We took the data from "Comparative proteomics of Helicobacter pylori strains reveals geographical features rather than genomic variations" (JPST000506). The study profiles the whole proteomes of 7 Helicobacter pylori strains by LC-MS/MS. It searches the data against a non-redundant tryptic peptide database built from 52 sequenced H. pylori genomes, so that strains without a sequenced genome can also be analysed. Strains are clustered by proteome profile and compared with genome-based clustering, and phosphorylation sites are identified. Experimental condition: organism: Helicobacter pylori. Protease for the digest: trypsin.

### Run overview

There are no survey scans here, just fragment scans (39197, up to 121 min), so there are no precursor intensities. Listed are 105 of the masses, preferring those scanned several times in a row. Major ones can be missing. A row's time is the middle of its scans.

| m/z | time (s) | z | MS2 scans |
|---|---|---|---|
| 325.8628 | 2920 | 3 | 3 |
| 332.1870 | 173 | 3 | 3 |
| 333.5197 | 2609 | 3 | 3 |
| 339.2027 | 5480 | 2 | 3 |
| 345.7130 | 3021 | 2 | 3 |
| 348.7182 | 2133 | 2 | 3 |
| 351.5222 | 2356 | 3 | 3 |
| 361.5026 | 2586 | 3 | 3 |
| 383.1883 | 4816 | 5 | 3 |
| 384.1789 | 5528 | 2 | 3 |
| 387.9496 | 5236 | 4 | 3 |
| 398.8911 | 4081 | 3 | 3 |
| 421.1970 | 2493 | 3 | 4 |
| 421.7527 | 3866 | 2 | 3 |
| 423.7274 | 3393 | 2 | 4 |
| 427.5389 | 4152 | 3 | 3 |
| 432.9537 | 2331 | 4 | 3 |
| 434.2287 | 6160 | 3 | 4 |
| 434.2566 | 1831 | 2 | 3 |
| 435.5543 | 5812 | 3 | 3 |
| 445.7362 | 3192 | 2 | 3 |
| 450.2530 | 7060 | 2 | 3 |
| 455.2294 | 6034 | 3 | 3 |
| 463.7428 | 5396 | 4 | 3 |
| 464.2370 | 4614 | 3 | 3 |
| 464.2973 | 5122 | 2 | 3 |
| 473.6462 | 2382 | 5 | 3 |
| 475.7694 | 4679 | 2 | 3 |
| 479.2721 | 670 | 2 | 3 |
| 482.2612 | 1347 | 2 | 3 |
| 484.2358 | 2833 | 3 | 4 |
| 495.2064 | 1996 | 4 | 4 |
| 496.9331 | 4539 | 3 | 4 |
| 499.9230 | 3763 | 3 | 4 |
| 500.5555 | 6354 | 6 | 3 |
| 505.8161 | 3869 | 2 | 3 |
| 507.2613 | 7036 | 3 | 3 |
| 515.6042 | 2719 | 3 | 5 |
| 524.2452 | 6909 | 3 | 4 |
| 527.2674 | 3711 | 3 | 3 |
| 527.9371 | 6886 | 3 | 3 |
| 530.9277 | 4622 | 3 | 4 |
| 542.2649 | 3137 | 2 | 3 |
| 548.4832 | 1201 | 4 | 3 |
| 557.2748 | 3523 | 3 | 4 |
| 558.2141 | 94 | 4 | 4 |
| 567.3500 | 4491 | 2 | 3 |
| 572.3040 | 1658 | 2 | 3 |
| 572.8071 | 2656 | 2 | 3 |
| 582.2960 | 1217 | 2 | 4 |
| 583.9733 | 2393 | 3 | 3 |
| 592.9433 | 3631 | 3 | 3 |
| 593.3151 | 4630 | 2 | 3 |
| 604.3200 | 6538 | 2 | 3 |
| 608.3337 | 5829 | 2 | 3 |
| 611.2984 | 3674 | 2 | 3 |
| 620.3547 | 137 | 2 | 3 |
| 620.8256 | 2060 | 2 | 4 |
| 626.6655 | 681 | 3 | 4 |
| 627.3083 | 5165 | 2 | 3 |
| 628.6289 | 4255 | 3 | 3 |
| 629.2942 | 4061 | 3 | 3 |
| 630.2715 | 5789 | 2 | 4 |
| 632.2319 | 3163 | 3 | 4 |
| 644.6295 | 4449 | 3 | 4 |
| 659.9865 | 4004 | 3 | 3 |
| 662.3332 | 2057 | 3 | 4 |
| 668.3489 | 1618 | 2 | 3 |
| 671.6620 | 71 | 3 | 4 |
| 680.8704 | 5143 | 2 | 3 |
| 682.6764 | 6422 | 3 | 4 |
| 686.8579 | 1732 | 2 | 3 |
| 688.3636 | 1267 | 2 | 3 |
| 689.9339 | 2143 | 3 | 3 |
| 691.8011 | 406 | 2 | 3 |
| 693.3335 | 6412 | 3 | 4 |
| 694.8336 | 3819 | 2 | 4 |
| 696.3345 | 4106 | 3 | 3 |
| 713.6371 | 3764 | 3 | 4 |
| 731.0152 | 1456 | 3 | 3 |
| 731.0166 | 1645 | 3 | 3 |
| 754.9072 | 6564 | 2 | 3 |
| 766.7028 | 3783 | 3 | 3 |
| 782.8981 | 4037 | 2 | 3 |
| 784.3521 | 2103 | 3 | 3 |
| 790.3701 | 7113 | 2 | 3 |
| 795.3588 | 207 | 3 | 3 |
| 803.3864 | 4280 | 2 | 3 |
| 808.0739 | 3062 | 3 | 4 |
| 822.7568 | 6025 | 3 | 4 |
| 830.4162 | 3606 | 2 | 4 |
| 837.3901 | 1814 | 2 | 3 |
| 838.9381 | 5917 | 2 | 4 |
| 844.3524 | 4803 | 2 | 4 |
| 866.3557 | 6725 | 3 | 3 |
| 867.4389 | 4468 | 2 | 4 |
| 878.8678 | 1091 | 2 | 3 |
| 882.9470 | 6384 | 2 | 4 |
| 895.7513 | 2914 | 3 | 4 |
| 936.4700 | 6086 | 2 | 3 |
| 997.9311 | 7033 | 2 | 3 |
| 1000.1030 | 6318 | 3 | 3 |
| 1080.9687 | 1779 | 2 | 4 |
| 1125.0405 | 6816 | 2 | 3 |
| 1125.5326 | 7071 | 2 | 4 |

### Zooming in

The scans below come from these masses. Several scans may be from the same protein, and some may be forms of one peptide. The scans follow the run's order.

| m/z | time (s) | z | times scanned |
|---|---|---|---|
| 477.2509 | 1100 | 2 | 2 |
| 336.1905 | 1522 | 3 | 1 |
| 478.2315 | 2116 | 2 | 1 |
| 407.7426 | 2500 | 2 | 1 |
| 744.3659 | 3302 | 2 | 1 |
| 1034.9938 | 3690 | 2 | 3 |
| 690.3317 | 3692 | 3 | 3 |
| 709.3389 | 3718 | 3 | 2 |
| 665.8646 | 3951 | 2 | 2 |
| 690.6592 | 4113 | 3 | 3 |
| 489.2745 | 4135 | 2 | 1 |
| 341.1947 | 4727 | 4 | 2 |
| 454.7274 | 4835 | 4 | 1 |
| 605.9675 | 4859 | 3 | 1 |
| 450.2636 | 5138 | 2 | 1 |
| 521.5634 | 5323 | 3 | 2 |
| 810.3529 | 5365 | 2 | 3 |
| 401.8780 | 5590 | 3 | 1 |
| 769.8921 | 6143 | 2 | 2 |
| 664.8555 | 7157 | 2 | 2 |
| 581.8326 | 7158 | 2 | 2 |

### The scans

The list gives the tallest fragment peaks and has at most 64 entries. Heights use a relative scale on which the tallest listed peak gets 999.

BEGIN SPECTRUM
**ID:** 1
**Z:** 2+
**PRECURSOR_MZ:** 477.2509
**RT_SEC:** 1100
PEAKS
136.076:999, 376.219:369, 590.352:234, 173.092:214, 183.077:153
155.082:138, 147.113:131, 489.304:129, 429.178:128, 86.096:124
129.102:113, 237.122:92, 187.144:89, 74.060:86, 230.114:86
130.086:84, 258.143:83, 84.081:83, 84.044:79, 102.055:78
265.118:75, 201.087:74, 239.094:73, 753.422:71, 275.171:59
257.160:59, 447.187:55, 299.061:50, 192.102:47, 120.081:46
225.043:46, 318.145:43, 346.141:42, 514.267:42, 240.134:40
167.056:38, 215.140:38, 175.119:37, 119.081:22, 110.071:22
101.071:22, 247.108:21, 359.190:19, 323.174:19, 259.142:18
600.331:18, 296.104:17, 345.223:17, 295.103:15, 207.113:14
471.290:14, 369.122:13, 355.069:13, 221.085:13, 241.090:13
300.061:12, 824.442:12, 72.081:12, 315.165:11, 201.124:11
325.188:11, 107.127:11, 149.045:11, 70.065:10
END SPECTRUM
Peak labels:
- imm Y, 136.076
- y3, 376.219
- y5, 590.352
- a2, 173.092
- b2-H2O, 183.077
- y1, 147.113
- y4, 489.304
- imm L/I, 86.096
- y1-H2O, 129.102
- int YT-CO, 237.122
- int TI-CO, 187.144
- imm T, 74.060
- int TQ, 230.114
- y1-NH3, 130.086
- y2-NH3, 258.143
- imm K-NH3, 84.081
- imm E-H2O, 84.044
- a1, 102.055
- int YT, 265.118
- b2, 201.087
- y2, 275.171
- y2-H2O, 257.160
- b4-H2O, 447.187
- b3-H2O, 346.141
- int TI, 215.140
- imm Q, 101.071
- int YT-H2O, 247.108
- y3-NH3, 359.190
- y4-H2O, 471.290
Possible peptides: {"EAYTITQK": "very high, 99%"}
Source protein: ATP synthase subunit b (atpF, Q9ZK77)

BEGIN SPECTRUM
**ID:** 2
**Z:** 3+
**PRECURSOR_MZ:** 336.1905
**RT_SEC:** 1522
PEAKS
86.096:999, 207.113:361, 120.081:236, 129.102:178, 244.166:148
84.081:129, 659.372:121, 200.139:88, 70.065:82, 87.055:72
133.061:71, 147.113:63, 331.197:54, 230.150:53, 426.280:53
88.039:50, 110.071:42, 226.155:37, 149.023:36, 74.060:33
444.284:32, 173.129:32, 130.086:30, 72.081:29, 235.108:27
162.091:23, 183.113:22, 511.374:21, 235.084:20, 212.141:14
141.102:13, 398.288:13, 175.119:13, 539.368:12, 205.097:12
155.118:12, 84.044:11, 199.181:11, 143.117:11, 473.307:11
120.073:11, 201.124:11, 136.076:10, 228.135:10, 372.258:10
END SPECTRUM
Peak labels:
- imm L/I, 86.096
- a2, 207.113
- imm F, 120.081
- y1-H2O, 129.102
- y2, 244.166
- imm K-NH3, 84.081
- imm P, 70.065
- y1, 147.113
- y3, 331.197
- y2-H2O, 226.155
- y1²⁺, 74.060
- y4, 444.284
- int LS-CO, 173.129
- y1-NH3, 130.086
- b2, 235.108
- int LS-H2O, 183.113
- imm Q-NH3, 84.044
- int LS, 201.124
Possible peptides: {"SFSQLLSPK": "very high, 98%"}
Source protein: Quinone-reactive Ni/Fe hydrogenase cytochrome subunit (hydC, A0A2A6SXR0)

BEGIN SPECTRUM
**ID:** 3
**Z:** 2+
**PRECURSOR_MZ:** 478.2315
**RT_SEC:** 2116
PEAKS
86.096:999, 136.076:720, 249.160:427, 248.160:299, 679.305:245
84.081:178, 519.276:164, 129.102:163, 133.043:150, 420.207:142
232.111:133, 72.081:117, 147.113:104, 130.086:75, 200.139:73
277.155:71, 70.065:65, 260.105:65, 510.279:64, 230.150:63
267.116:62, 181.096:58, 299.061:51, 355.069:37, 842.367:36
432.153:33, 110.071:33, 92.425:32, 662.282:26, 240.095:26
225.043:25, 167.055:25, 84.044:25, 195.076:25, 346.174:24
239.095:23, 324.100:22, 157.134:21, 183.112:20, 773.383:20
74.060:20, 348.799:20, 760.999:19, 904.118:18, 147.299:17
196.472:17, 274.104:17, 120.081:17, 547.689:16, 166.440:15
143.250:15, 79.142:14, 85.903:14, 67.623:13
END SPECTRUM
Peak labels:
- imm L/I, 86.096
- imm Y, 136.076
- a2, 249.160
- y2, 248.160
- y6, 679.305
- imm K-NH3, 84.081
- y5, 519.276
- y1-H2O, 129.102
- imm C(cam), 133.043
- y4, 420.207
- int C(cam)V-CO, 232.111
- imm V, 72.081
- y1, 147.113
- y1-NH3, 130.086
- b2, 277.155
- int C(cam)V, 260.105
- y2-H2O, 230.150
- y7, 842.367
- int C(cam)VGD, 432.153
- y6-NH3, 662.282
- int YC(cam), 324.100
- imm T, 74.060
- int GDT, 274.104
Possible peptides: {"LYC(cam)VGDTK": "very high, 99%"}
Source protein: DNA protecting protein DprA (B0X56_01860, A0ABD6QYI8)

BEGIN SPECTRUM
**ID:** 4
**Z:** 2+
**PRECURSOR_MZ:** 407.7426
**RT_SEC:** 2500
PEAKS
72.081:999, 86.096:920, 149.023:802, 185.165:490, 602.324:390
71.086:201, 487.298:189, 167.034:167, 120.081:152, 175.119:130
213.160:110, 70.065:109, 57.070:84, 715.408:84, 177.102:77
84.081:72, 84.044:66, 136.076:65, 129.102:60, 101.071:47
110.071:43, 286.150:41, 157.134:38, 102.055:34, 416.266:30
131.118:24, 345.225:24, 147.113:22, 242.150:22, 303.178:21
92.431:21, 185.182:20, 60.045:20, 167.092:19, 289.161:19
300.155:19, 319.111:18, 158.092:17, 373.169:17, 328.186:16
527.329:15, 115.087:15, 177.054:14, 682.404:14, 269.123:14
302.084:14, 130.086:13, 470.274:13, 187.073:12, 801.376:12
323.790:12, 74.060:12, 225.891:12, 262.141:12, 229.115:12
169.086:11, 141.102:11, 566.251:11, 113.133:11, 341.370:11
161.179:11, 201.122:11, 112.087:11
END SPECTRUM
Peak labels:
- imm V, 72.081
- imm L/I, 86.096
- a2, 185.165
- y5, 602.324
- y4, 487.298
- y1, 175.119
- b2, 213.160
- y6, 715.408
- imm Q-NH3, 84.044
- imm Q, 101.071
- y2-NH3, 286.150
- y3, 416.266
- int IQ, 242.150
- y2, 303.178
- int LDA, 300.155
- y1-NH3, 158.092
- b3, 328.186
- y4-NH3, 470.274
- int DA, 187.073
- imm R-NH3, 112.087
Possible peptides: {"VLDAIQR": "high, 95%"}
Source protein: Cytochrome-c oxidase, cbb3-type subunit II (ccoO, A0A496JFL0)

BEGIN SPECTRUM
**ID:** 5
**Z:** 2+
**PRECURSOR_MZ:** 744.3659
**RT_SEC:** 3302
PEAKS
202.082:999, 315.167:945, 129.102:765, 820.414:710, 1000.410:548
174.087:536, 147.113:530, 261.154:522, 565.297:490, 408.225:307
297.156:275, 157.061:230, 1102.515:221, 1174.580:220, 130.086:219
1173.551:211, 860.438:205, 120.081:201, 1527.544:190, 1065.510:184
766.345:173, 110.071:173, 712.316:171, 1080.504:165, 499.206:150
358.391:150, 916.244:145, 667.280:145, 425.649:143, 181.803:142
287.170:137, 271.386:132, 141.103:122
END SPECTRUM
Peak labels:
- b2, 202.082
- b3, 315.167
- y1-H2O, 129.102
- a2, 174.087
- y1, 147.113
- y2, 261.154
- y3, 408.225
- b3-H2O, 297.156
- y9, 1102.515
- y1-NH3, 130.086
- y10, 1173.551
- y7, 860.438
- imm F, 120.081
- imm H, 110.071
- b10, 1080.504
- a3, 287.170
Possible peptides: {"NSLANQSHEVFNK": "very high, 99%"}
Source protein: Sensor histidine kinase FlgS (flgS, O25026)

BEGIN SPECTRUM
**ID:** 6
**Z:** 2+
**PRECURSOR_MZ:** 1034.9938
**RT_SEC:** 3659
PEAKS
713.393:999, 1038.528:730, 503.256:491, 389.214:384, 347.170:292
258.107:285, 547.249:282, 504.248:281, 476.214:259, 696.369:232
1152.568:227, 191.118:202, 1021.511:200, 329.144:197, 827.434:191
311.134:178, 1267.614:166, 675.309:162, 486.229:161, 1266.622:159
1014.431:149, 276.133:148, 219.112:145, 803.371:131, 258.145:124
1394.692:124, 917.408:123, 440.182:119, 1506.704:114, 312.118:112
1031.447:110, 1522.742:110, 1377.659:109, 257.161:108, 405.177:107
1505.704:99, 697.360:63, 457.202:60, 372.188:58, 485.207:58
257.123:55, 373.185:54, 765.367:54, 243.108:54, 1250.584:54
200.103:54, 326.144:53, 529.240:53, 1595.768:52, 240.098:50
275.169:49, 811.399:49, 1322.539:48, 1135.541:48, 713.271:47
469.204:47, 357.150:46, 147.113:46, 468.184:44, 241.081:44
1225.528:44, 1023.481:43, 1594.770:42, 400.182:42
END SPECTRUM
Peak labels:
- y6, 713.393
- y9, 1038.528
- y4, 503.256
- y3, 389.214
- b3, 347.170
- int QE, 258.107
- b5, 547.249
- b4, 476.214
- y6-NH3, 696.369
- y10, 1152.568
- a2, 191.118
- y9-NH3, 1021.511
- int QEA, 329.144
- y7, 827.434
- int QEA-H2O, 311.134
- b6, 675.309
- y4-NH3, 486.229
- y11, 1266.622
- b9-NH3, 1014.431
- int FQ, 276.133
- b2, 219.112
- b7, 803.371
- y2-NH3, 258.145
- y12, 1394.692
- b8, 917.408
- y13-NH3+i, 1506.704
- b9, 1031.447
- y13, 1522.742
- y12-NH3, 1377.659
- y2-H2O, 257.161
- int FQE, 405.177
- y13-NH3, 1505.704
- int QEAQ, 457.202
- y3-NH3, 372.188
- int QQNN, 485.207
- int QQ, 257.123
- int QN, 243.108
- int AQ, 200.103
- int NNP, 326.144
- b5-H2O, 529.240
- int QE-H2O, 240.098
- y2, 275.169
- y10-NH3, 1135.541
- int QNN, 357.150
- y1, 147.113
- b11-NH3, 1225.528
Possible peptides: {"AFQEAQQNNPNNPINNQK": "very high, 99%"}
Source protein: a variant or close relative of 3-dehydroquinate dehydratase (aroQ, Q48255)

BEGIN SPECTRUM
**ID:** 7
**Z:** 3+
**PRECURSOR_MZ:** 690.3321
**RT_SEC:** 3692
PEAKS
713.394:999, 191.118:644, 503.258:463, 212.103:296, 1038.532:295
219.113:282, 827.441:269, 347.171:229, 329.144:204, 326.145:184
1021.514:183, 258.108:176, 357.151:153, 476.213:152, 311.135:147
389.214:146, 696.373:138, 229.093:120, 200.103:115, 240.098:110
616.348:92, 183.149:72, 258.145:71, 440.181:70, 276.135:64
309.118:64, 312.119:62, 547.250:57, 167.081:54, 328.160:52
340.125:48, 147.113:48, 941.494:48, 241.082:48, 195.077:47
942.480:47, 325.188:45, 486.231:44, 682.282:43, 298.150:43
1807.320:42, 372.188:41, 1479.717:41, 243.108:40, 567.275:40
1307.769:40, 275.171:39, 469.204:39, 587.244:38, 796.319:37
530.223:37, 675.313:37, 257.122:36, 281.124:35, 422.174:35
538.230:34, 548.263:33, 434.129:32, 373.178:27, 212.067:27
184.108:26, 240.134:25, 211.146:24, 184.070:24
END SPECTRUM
The same neutral mass as scan 6, in a different charge state. The peaks in common include that scan's b6, y1, y2, y3, y4, y6, y7 and y9.
Peak labels:
- y6, 713.394
- a2, 191.118
- y4, 503.258
- int NP, 212.103
- y9, 1038.532
- b2, 219.113
- y7, 827.441
- b3, 347.171
- int QEA, 329.144
- int NNP, 326.145
- y9-NH3, 1021.514
- int QE, 258.108
- int QNN, 357.151
- b4, 476.213
- int QEA-H2O, 311.135
- y3, 389.214
- y6-NH3, 696.373
- int NN, 229.093
- int AQ, 200.103
- int QE-H2O, 240.098
- y5, 616.348
- int PI-CO, 183.149
- y2-NH3, 258.145
- int FQ, 276.135
- b5, 547.250
- int AQQ, 328.160
- y1, 147.113
- int NPI, 325.188
- y4-NH3, 486.231
- y3-NH3, 372.188
- int QN, 243.108
- y2, 275.171
- b5-NH3, 530.223
- b6, 675.313
- int QQ, 257.122
- int NP-CO, 184.108
- int PI, 211.146
Possible peptides: {"AFQEAQQNNPNNPINNQK": "very high, 99%"}
Source protein: a variant or close relative of 3-dehydroquinate dehydratase (aroQ, Q48255)

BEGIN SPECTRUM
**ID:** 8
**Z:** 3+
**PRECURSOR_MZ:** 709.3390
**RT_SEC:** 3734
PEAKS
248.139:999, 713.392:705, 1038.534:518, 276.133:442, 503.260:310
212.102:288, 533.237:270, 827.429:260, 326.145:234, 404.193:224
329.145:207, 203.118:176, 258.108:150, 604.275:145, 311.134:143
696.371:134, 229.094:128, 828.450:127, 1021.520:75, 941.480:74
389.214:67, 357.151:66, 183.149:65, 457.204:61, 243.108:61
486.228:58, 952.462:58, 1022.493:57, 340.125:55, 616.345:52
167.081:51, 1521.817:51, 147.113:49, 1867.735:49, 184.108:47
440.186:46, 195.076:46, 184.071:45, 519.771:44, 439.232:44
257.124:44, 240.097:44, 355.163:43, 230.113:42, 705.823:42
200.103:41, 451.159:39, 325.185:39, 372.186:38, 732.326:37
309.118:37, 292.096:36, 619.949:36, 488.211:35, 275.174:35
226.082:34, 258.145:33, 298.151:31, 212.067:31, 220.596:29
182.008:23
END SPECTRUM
Compared with scan 7, the neutral mass is about 57.02 Da heavier. Recurring here: scan 7's y1, y2, y3, y4, y5, y6, y7 and y9. Moved by the same mass: scan 7's b2 to 276.133, b3 to 404.193, b4 to 533.237, b5 to 604.275, b6 to 732.326.
Peak labels:
- a2, 248.139
- y6, 713.392
- y9, 1038.534
- b2, 276.133
- y4, 503.260
- int NP, 212.102
- b4, 533.237
- y7, 827.429
- int NNP, 326.145
- b3, 404.193
- int QEA, 329.145
- int QE, 258.108
- b5, 604.275
- int QEA-H2O, 311.134
- y6-NH3, 696.371
- int NN, 229.094
- y9-NH3, 1021.520
- y8, 941.480
- y3, 389.214
- int QNN, 357.151
- int QEAQ, 457.204
- int QN, 243.108
- y4-NH3, 486.228
- y5, 616.345
- y1, 147.113
- int NP-CO, 184.108
- int NNPN, 440.186
- y9²⁺, 519.771
- int NNPI, 439.232
- int QQ, 257.124
- int QE-H2O, 240.097
- int QE-CO, 230.113
- int AQ, 200.103
- int NPI, 325.185
- y3-NH3, 372.186
- b6, 732.326
- y2, 275.174
- y2-NH3, 258.145
Possible peptides: {"(cam)-AFQEAQQNNPNNPINNQK": "moderate, 75%"}
Source protein: a variant or close relative of 3-dehydroquinate dehydratase (aroQ, Q48255), if the peptide is right

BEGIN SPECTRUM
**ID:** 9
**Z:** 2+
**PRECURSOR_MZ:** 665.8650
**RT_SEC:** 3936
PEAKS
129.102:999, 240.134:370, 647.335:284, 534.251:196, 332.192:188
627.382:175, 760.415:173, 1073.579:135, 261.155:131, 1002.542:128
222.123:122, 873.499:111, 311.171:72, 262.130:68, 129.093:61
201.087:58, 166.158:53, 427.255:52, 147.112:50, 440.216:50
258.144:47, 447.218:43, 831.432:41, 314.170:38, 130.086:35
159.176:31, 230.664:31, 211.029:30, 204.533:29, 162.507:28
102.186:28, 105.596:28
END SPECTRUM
Peak labels:
- y1-H2O, 129.102
- b2-H2O, 240.134
- y6, 647.335
- y5, 534.251
- y3, 332.192
- y7, 760.415
- y10, 1073.579
- y2, 261.155
- y9, 1002.542
- y8, 873.499
- b3-H2O, 311.171
- int AE, 201.087
- int AELI, 427.255
- y1, 147.112
- b4-H2O, 440.216
- b2, 258.144
- y4, 447.218
- int AEL, 314.170
- y1-NH3, 130.086
Possible peptides: {"EKAELIISDANK": "very high, 99%"}
Source protein: ATP synthase subunit b (atpF, Q9ZK77)

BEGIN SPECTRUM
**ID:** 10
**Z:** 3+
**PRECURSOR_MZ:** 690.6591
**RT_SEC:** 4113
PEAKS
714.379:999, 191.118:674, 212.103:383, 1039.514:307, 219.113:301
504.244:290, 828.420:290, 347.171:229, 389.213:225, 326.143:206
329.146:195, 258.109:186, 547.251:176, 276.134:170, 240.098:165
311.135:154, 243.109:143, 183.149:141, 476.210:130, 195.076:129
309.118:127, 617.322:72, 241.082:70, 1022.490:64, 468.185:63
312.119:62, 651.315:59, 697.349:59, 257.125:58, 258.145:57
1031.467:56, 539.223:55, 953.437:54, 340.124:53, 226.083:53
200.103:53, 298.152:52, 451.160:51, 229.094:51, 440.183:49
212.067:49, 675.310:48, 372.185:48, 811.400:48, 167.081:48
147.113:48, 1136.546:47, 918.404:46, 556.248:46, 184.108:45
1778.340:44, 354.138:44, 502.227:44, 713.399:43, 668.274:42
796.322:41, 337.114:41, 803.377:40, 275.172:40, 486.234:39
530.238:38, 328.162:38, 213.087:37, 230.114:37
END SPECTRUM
Relative to scan 7, this peptide measures about 0.98 Da heavier. Recurring here: scan 7's b2, b3, b4, b5, b6, y1, y2 and y3. Moved by the same mass: that scan's y4 to 504.244, y5 to 617.322, y6 to 714.379, y7 to 828.420, y9 to 1039.514.
Peak labels:
- y6, 714.379
- a2, 191.118
- int NP, 212.103
- y9, 1039.514
- b2, 219.113
- y4, 504.244
- y7, 828.420
- b3, 347.171
- y3, 389.213
- int QEA, 329.146
- int QE, 258.109
- b5, 547.251
- int FQ, 276.134
- int QE-H2O, 240.098
- int QEA-H2O, 311.135
- int QN, 243.109
- b4, 476.210
- y5, 617.322
- y9-NH3, 1022.490
- y6-NH3, 697.349
- int QQ, 257.125
- y2-NH3, 258.145
- int AQ, 200.103
- int NN, 229.094
- b6, 675.310
- y3-NH3, 372.185
- y7-NH3, 811.400
- y1, 147.113
- int NP-CO, 184.108
- y2, 275.172
- y4-H2O, 486.234
- int AQQ, 328.162
- int QE-CO, 230.114
Possible peptides: {"AFQEAQQNNPNNPIN(deam)NQK": "very high, 99%"}
Source protein: a variant or close relative of 3-dehydroquinate dehydratase (aroQ, Q48255)

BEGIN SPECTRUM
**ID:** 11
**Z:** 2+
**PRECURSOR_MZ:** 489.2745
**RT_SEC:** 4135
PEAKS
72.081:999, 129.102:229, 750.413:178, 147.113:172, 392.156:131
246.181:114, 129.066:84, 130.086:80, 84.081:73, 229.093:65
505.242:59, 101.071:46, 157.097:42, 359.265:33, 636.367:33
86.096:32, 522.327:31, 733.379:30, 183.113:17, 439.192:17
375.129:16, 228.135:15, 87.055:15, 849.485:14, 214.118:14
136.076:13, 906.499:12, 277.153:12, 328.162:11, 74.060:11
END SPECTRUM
Peak labels:
- imm V, 72.081
- y1-H2O, 129.102
- y6, 750.413
- y1, 147.113
- int NNY, 392.156
- y2, 246.181
- b2, 129.066
- y1-NH3, 130.086
- imm K-NH3, 84.081
- int NN, 229.093
- int NNYI, 505.242
- a2, 101.071
- int GV, 157.097
- y3, 359.265
- y5, 636.367
- imm L/I, 86.096
- y4, 522.327
- y6-NH3, 733.379
- b5-NH3, 439.192
- b3, 228.135
- imm N, 87.055
- y7, 849.485
- int VN, 214.118
- imm Y, 136.076
- y8, 906.499
- int YI, 277.153
- int VNN, 328.162
Possible peptides: {"AGVNNYIVK": "very high, 99%"}
Source protein: Chemotaxis protein CheY1 (cheY1, P71403)

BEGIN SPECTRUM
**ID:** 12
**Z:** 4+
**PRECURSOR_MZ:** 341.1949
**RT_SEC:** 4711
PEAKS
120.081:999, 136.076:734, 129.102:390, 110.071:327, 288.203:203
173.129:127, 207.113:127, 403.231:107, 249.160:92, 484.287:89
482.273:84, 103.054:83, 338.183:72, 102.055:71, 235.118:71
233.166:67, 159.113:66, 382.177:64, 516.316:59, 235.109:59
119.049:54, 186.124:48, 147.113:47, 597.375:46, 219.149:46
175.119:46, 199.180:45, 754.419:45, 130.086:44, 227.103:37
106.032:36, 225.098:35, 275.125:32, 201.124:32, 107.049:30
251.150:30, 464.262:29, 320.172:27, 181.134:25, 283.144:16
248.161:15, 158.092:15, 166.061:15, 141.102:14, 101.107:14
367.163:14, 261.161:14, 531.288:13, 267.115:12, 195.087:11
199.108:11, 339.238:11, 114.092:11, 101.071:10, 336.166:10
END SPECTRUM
Peak labels:
- imm F, 120.081
- imm Y, 136.076
- y1-H2O, 129.102
- imm H, 110.071
- int IS-CO, 173.129
- a2, 207.113
- y4, 482.273
- int PH, 235.118
- int FL-CO, 233.166
- b3, 382.177
- b2, 235.109
- int GK, 186.124
- y1, 147.113
- y7, 754.419
- y1-NH3, 130.086
- int IS, 201.124
- y4-H2O, 464.262
- y2, 248.161
- imm K, 101.107
- int FL, 261.161
- int PHT, 336.166
Possible peptides: {"AYFLISGKPHTK": "very high, 99%"}
Source protein: Quinone-reactive Ni/Fe hydrogenase cytochrome subunit (hydC, A0A2A6SXR0)

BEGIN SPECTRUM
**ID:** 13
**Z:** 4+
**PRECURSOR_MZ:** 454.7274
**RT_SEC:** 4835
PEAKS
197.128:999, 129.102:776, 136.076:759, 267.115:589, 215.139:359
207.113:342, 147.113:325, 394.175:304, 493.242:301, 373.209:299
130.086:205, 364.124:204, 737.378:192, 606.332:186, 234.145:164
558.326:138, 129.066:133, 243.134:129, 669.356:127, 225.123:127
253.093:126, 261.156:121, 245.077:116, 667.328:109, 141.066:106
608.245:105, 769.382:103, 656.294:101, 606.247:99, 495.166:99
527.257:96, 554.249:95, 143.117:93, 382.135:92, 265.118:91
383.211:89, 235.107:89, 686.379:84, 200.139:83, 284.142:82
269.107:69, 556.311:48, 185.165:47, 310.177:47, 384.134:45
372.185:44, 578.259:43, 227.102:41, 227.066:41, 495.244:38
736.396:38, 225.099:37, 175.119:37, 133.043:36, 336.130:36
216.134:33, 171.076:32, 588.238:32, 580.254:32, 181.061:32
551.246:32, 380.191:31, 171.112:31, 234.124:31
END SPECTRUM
Peak labels:
- y1-H2O, 129.102
- y1, 147.113
- y1-NH3, 130.086
- y2, 261.156
- y6, 769.382
- y5, 656.294
- y4, 527.257
- b2, 200.139
- b5, 556.311
- y3-H2O, 372.185
Possible peptides: {"AKLENFNTEIEHENK": "high, 90%"}
Source protein: Sensor histidine kinase FlgS (flgS, O25026)

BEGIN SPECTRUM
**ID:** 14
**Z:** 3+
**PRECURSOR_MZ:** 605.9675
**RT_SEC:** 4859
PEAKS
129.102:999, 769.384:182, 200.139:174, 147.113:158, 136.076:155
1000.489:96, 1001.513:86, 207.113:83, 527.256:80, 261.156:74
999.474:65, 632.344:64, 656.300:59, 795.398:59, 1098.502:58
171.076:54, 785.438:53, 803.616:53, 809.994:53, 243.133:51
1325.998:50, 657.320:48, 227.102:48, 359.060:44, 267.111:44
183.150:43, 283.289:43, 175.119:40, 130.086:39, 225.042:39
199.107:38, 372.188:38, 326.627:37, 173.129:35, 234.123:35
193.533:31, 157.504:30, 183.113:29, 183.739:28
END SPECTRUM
Same neutral mass as scan 13, at another charge and at about the same time. Shared peaks include scan 13's b2, y1, y2, y4, y5 and y6.
Peak labels:
- y1-H2O, 129.102
- y6, 769.384
- b2, 200.139
- y1, 147.113
- y4, 527.256
- y2, 261.156
- y8, 999.474
- y5, 656.300
- y1-NH3, 130.086
- y3-H2O, 372.188
- b2-NH3, 183.113
Possible peptides: {"AKLENFNTEIEHENK": "very high, 99%"}
Source protein: Sensor histidine kinase FlgS (flgS, O25026)

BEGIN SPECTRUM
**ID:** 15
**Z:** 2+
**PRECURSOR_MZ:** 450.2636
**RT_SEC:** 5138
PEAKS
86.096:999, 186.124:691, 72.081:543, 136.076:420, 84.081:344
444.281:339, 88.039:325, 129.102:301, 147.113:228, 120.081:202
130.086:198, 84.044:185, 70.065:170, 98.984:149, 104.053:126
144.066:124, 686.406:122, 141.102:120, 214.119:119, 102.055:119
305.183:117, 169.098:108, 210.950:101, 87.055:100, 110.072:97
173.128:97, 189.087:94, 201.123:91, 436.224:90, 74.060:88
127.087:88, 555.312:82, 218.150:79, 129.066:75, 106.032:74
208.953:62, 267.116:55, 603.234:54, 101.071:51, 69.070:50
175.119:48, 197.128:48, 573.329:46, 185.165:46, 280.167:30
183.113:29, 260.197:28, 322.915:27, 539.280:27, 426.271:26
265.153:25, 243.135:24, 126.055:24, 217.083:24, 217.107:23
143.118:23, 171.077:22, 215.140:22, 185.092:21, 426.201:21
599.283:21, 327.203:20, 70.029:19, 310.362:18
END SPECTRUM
Peak labels:
- imm L/I, 86.096
- a2, 186.124
- imm V, 72.081
- imm K-NH3, 84.081
- y4, 444.281
- y1-H2O, 129.102
- y1, 147.113
- y1-NH3, 130.086
- imm E-H2O, 84.044
- imm P, 70.065
- y6, 686.406
- b2, 214.119
- imm E, 102.055
- a1, 87.055
- int SI-CO, 173.128
- int SI, 201.123
- y5-H2O, 555.312
- y5, 573.329
- int SI-H2O, 183.113
- y2, 260.197
- y4-H2O, 426.271
- int LE, 243.135
- int LE-CO, 215.140
- int PS, 185.092
- b3, 327.203
Possible peptides: {"NVLEPSIK": "moderate, 70%", "NVLEPSLK": "very low, 25%"}
Source protein: RepB (repB, A0A649Z3P7)

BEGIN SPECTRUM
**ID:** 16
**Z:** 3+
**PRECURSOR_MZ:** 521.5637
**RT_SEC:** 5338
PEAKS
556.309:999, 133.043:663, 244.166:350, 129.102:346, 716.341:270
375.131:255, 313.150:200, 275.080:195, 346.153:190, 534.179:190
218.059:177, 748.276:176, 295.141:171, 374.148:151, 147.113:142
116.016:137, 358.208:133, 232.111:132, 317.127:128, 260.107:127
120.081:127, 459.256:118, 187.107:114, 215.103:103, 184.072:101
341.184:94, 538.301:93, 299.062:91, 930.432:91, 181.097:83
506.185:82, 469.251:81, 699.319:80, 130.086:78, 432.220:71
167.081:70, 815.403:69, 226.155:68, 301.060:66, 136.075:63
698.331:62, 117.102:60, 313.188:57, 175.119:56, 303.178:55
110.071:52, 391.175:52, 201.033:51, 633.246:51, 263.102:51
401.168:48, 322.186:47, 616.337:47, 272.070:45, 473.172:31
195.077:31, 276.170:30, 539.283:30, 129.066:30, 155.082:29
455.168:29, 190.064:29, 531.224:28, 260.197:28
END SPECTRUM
Peak labels:
- y5, 556.309
- imm C(cam), 133.043
- y2, 244.166
- y1-H2O, 129.102
- y6, 716.341
- int C(cam)VD, 375.131
- int PTN, 313.150
- b3, 275.080
- a4, 346.153
- b5, 534.179
- b2, 218.059
- b7, 748.276
- int PTN-H2O, 295.141
- b4, 374.148
- y1, 147.113
- y3, 358.208
- int VC(cam)-CO, 232.111
- int C(cam)GV, 317.127
- int VC(cam), 260.107
- y4, 459.256
- int VD-CO, 187.107
- int VD, 215.103
- y3-NH3, 341.184
- y5-H2O, 538.301
- y8, 930.432
- a5, 506.185
- y1-NH3, 130.086
- y7, 815.403
- y2-H2O, 226.155
- y6-H2O, 698.331
- b6, 633.246
- y5-NH3, 539.283
- a2, 190.064
Possible peptides: {"GC(cam)GVC(cam)VDVC(cam)PTNPK": "very high, 99%"}
Source protein: 4Fe-4S binding protein (porD, G5EAS0)

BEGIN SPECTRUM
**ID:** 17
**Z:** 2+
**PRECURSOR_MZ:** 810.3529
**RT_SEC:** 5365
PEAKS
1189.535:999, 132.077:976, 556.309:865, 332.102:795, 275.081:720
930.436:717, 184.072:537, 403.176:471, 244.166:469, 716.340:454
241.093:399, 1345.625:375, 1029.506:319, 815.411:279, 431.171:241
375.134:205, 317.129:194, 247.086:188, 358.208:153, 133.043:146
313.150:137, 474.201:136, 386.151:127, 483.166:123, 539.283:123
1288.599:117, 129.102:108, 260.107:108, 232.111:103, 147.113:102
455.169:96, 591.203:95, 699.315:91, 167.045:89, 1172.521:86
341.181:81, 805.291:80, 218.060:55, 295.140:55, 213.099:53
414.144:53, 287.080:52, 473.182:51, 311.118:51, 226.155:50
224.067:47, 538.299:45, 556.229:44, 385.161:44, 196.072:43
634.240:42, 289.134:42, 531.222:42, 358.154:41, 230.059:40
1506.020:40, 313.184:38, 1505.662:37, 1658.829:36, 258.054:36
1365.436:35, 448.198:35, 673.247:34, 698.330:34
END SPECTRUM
Compared with scan 16, this peptide measures about 57.02 Da heavier. Shared peaks include that scan's y1, y2, y3, y5, y6, y7 and y8. Moved by the same mass: that scan's b2 to 275.081, b3 to 332.102, b4 to 431.171, b5 to 591.203, b7 to 805.291.
Peak labels:
- y10, 1189.535
- y5, 556.309
- b3, 332.102
- b2, 275.081
- y8, 930.436
- a4, 403.176
- y2, 244.166
- y6, 716.340
- y12, 1345.625
- y9, 1029.506
- y7, 815.411
- b4, 431.171
- int C(cam)VD, 375.134
- int C(cam)GV, 317.129
- a2, 247.086
- y3, 358.208
- imm C(cam), 133.043
- int PTN, 313.150
- int VC(cam)VD, 474.201
- y5-NH3, 539.283
- y11, 1288.599
- y1-H2O, 129.102
- int VC(cam), 260.107
- int VC(cam)-CO, 232.111
- y1, 147.113
- b5, 591.203
- y6-NH3, 699.315
- y3-NH3, 341.181
- b7, 805.291
- int C(cam)G, 218.060
- int PTN-H2O, 295.140
- int C(cam)PTN, 473.182
- y2-H2O, 226.155
- y5-H2O, 538.299
- y13, 1505.662
- y6-H2O, 698.330
Possible peptides: {"(cam)-GC(cam)GVC(cam)VDVC(cam)PTNPK": "high, 85%"}
Source protein: 4Fe-4S binding protein (porD, G5EAS0)

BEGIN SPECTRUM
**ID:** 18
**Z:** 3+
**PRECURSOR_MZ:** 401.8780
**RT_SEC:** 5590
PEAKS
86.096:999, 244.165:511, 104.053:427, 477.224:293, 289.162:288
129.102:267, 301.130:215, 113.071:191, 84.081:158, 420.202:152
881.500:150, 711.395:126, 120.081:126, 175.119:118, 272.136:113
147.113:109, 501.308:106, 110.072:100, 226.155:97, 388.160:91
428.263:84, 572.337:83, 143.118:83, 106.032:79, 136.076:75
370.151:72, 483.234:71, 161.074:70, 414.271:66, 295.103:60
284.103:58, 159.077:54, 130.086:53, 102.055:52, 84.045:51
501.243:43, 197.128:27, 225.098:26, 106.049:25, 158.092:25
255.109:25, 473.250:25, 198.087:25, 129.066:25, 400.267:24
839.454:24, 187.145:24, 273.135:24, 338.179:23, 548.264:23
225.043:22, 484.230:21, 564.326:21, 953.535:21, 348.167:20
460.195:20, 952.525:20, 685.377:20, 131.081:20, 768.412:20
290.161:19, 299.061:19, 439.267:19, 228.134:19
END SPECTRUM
Peak labels:
- imm L/I, 86.096
- y2, 244.165
- imm M, 104.053
- y1-H2O, 129.102
- b2, 301.130
- imm K-NH3, 84.081
- y1, 147.113
- y5, 501.308
- imm H, 110.072
- y2-H2O, 226.155
- b3, 388.160
- y6, 572.337
- imm Y, 136.076
- b3-H2O, 370.151
- b4-H2O, 483.234
- y4, 414.271
- int AS, 159.077
- y1-NH3, 130.086
- b4, 501.243
- int HS, 225.098
- a4, 473.250
- a2, 273.135
- int HSL, 338.179
- y7-H2O, 685.377
- int AS-CO, 131.081
Possible peptides: {"YHSLMASGLPK": "very high, 99%"}
Source protein: Aminodeoxychorismate/anthranilate synthase component II (B0X64_03995, A0A2A6WNI2)

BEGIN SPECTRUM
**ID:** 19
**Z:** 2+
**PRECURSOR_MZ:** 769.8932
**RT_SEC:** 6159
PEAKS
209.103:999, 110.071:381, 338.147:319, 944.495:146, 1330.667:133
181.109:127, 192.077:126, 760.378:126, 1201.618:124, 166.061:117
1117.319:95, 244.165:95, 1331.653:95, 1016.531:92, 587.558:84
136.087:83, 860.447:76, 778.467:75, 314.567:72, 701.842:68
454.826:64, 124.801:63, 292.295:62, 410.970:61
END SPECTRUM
Peak labels:
- b2, 209.103
- imm H, 110.071
- b3, 338.147
- y8, 944.495
- y12, 1330.667
- a2, 181.109
- y6, 760.378
- y11, 1201.618
Possible peptides: {"AHEGSIALLENQEK": "high, 90%"}
Source protein: Sensor histidine kinase FlgS (flgS, O25026)

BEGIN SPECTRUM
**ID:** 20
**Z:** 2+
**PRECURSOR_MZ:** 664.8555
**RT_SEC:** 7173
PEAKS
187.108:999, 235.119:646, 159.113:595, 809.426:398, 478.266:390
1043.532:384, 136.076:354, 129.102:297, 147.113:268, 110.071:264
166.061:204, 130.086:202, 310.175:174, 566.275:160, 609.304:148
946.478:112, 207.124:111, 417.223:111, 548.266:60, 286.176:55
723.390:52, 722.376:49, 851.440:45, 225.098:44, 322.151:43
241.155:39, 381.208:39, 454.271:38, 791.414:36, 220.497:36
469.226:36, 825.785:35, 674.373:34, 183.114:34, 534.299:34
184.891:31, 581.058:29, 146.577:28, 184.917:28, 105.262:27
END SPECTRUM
Peak labels:
- b2, 187.108
- int PH, 235.119
- a2, 159.113
- y7, 809.426
- y4, 478.266
- y9, 1043.532
- imm Y, 136.076
- y1-H2O, 129.102
- y1, 147.113
- imm H, 110.071
- y1-NH3, 130.086
- y2, 310.175
- int PHSIM, 566.275
- y5, 609.304
- y8, 946.478
- int PH-CO, 207.124
- b8-H2O²⁺, 417.223
- b3, 286.176
- b8, 851.440
- int HS, 225.098
- int PHS, 322.151
- y3, 381.208
- y7-H2O, 791.414
Possible peptides: {"SVVPHSIMPAYK": "very high, 99%"}
Source protein: Cytochrome-c oxidase, cbb3-type subunit II (ccoO, A0A496JFL0)

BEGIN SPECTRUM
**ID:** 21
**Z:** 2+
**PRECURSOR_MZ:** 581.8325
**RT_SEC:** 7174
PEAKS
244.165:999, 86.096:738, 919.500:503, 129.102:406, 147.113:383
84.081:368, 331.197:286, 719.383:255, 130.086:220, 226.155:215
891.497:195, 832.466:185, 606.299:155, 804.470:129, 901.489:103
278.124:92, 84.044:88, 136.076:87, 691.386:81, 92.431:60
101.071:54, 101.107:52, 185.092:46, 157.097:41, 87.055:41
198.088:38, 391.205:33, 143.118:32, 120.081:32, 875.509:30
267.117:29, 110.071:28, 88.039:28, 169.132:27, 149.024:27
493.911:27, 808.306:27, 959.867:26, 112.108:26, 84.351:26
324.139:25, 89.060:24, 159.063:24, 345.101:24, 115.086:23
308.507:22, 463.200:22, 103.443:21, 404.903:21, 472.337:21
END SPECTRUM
Relative to scan 2, the neutral mass is about 156.10 Da heavier. Shared peaks include scan 2's y1, y2 and y3. Shifted by that mass: that scan's b2 to 391.205 (b3 here).
Peak labels:
- y2, 244.165
- imm L/I, 86.096
- b8, 919.500
- y1-H2O, 129.102
- y1, 147.113
- imm K-NH3, 84.081
- y3, 331.197
- b6, 719.383
- y1-NH3, 130.086
- y2-H2O, 226.155
- b7, 832.466
- b5, 606.299
- a7, 804.470
- b8-H2O, 901.489
- imm Q-NH3, 84.044
- a6, 691.386
- imm Q, 101.071
- imm K, 101.107
- int SP, 185.092
- int SP-CO, 157.097
- b3, 391.205
- imm F, 120.081
Possible peptides: {"RSFSQLLSPK": "very high, 99%"}
Source protein: Quinone-reactive Ni/Fe hydrogenase cytochrome subunit (hydC, A0A2A6SXR0)

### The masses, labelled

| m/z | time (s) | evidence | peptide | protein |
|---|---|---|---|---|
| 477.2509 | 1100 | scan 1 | EAYTITQK | atpF |
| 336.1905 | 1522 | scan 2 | SFSQLLSPK | hydC |
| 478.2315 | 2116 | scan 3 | LYC(cam)VGDTK | DNA protecting protein DprA (A0ABD6QYI8) |
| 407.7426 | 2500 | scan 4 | VLDAIQR | ccoO |
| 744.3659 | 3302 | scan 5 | NSLANQSHEVFNK | flgS |
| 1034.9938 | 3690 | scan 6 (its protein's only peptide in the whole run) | AFQEAQQNNPNNPINNQK | a variant or close relative of aroQ (rests on one peptide) |
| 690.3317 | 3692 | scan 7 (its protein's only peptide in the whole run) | AFQEAQQNNPNNPINNQK | a variant or close relative of aroQ (rests on one peptide) |
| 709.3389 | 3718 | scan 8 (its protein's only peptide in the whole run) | (cam)-AFQEAQQNNPNNPINNQK (uncertain) | a variant or close relative of aroQ, if the peptide is right (rests on one peptide) |
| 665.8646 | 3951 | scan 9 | EKAELIISDANK | atpF |
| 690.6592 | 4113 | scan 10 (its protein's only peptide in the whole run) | AFQEAQQNNPNNPIN(deam)NQK | a variant or close relative of aroQ (rests on one peptide) |
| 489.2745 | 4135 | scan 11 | AGVNNYIVK | cheY1 |
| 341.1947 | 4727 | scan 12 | AYFLISGKPHTK | hydC |
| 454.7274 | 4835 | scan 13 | AKLENFNTEIEHENK | flgS |
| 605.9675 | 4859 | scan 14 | AKLENFNTEIEHENK | flgS |
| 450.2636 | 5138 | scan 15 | NVLEPSIK (I or L uncertain) | repB |
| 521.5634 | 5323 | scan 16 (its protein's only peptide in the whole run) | GC(cam)GVC(cam)VDVC(cam)PTNPK | porD (rests on one peptide) |
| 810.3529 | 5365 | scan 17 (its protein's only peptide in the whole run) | (cam)-GC(cam)GVC(cam)VDVC(cam)PTNPK | porD (rests on one peptide) |
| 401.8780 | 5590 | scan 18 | YHSLMASGLPK | Aminodeoxychorismate/anthranilate synthase component II (A0A2A6WNI2) |
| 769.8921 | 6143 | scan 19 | AHEGSIALLENQEK | flgS |
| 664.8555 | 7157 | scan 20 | SVVPHSIMPAYK | ccoO |
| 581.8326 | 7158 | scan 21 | RSFSQLLSPK | hydC |

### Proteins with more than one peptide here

- Scans 1 and 9: 2 peptides of ATP synthase subunit b (atpF, Q9ZK77). These scans cover residues 92-111 of its 171 residues.
- Scans 2, 12 and 21: 3 peptides of Quinone-reactive Ni/Fe hydrogenase cytochrome subunit (hydC, A0A2A6SXR0). These scans cover residues 92-101 and 109-120 of its 224 residues.
- Scans 4 and 20: 2 peptides of Cytochrome-c oxidase, cbb3-type subunit II (ccoO, A0A496JFL0). These scans cover residues 126-137 and 198-204 of its 232 residues.
- Scans 5, 13, 14 and 19: 3 peptides of Sensor histidine kinase FlgS (flgS, O25026). These scans cover residues 112-139 and 358-371 of its 381 residues.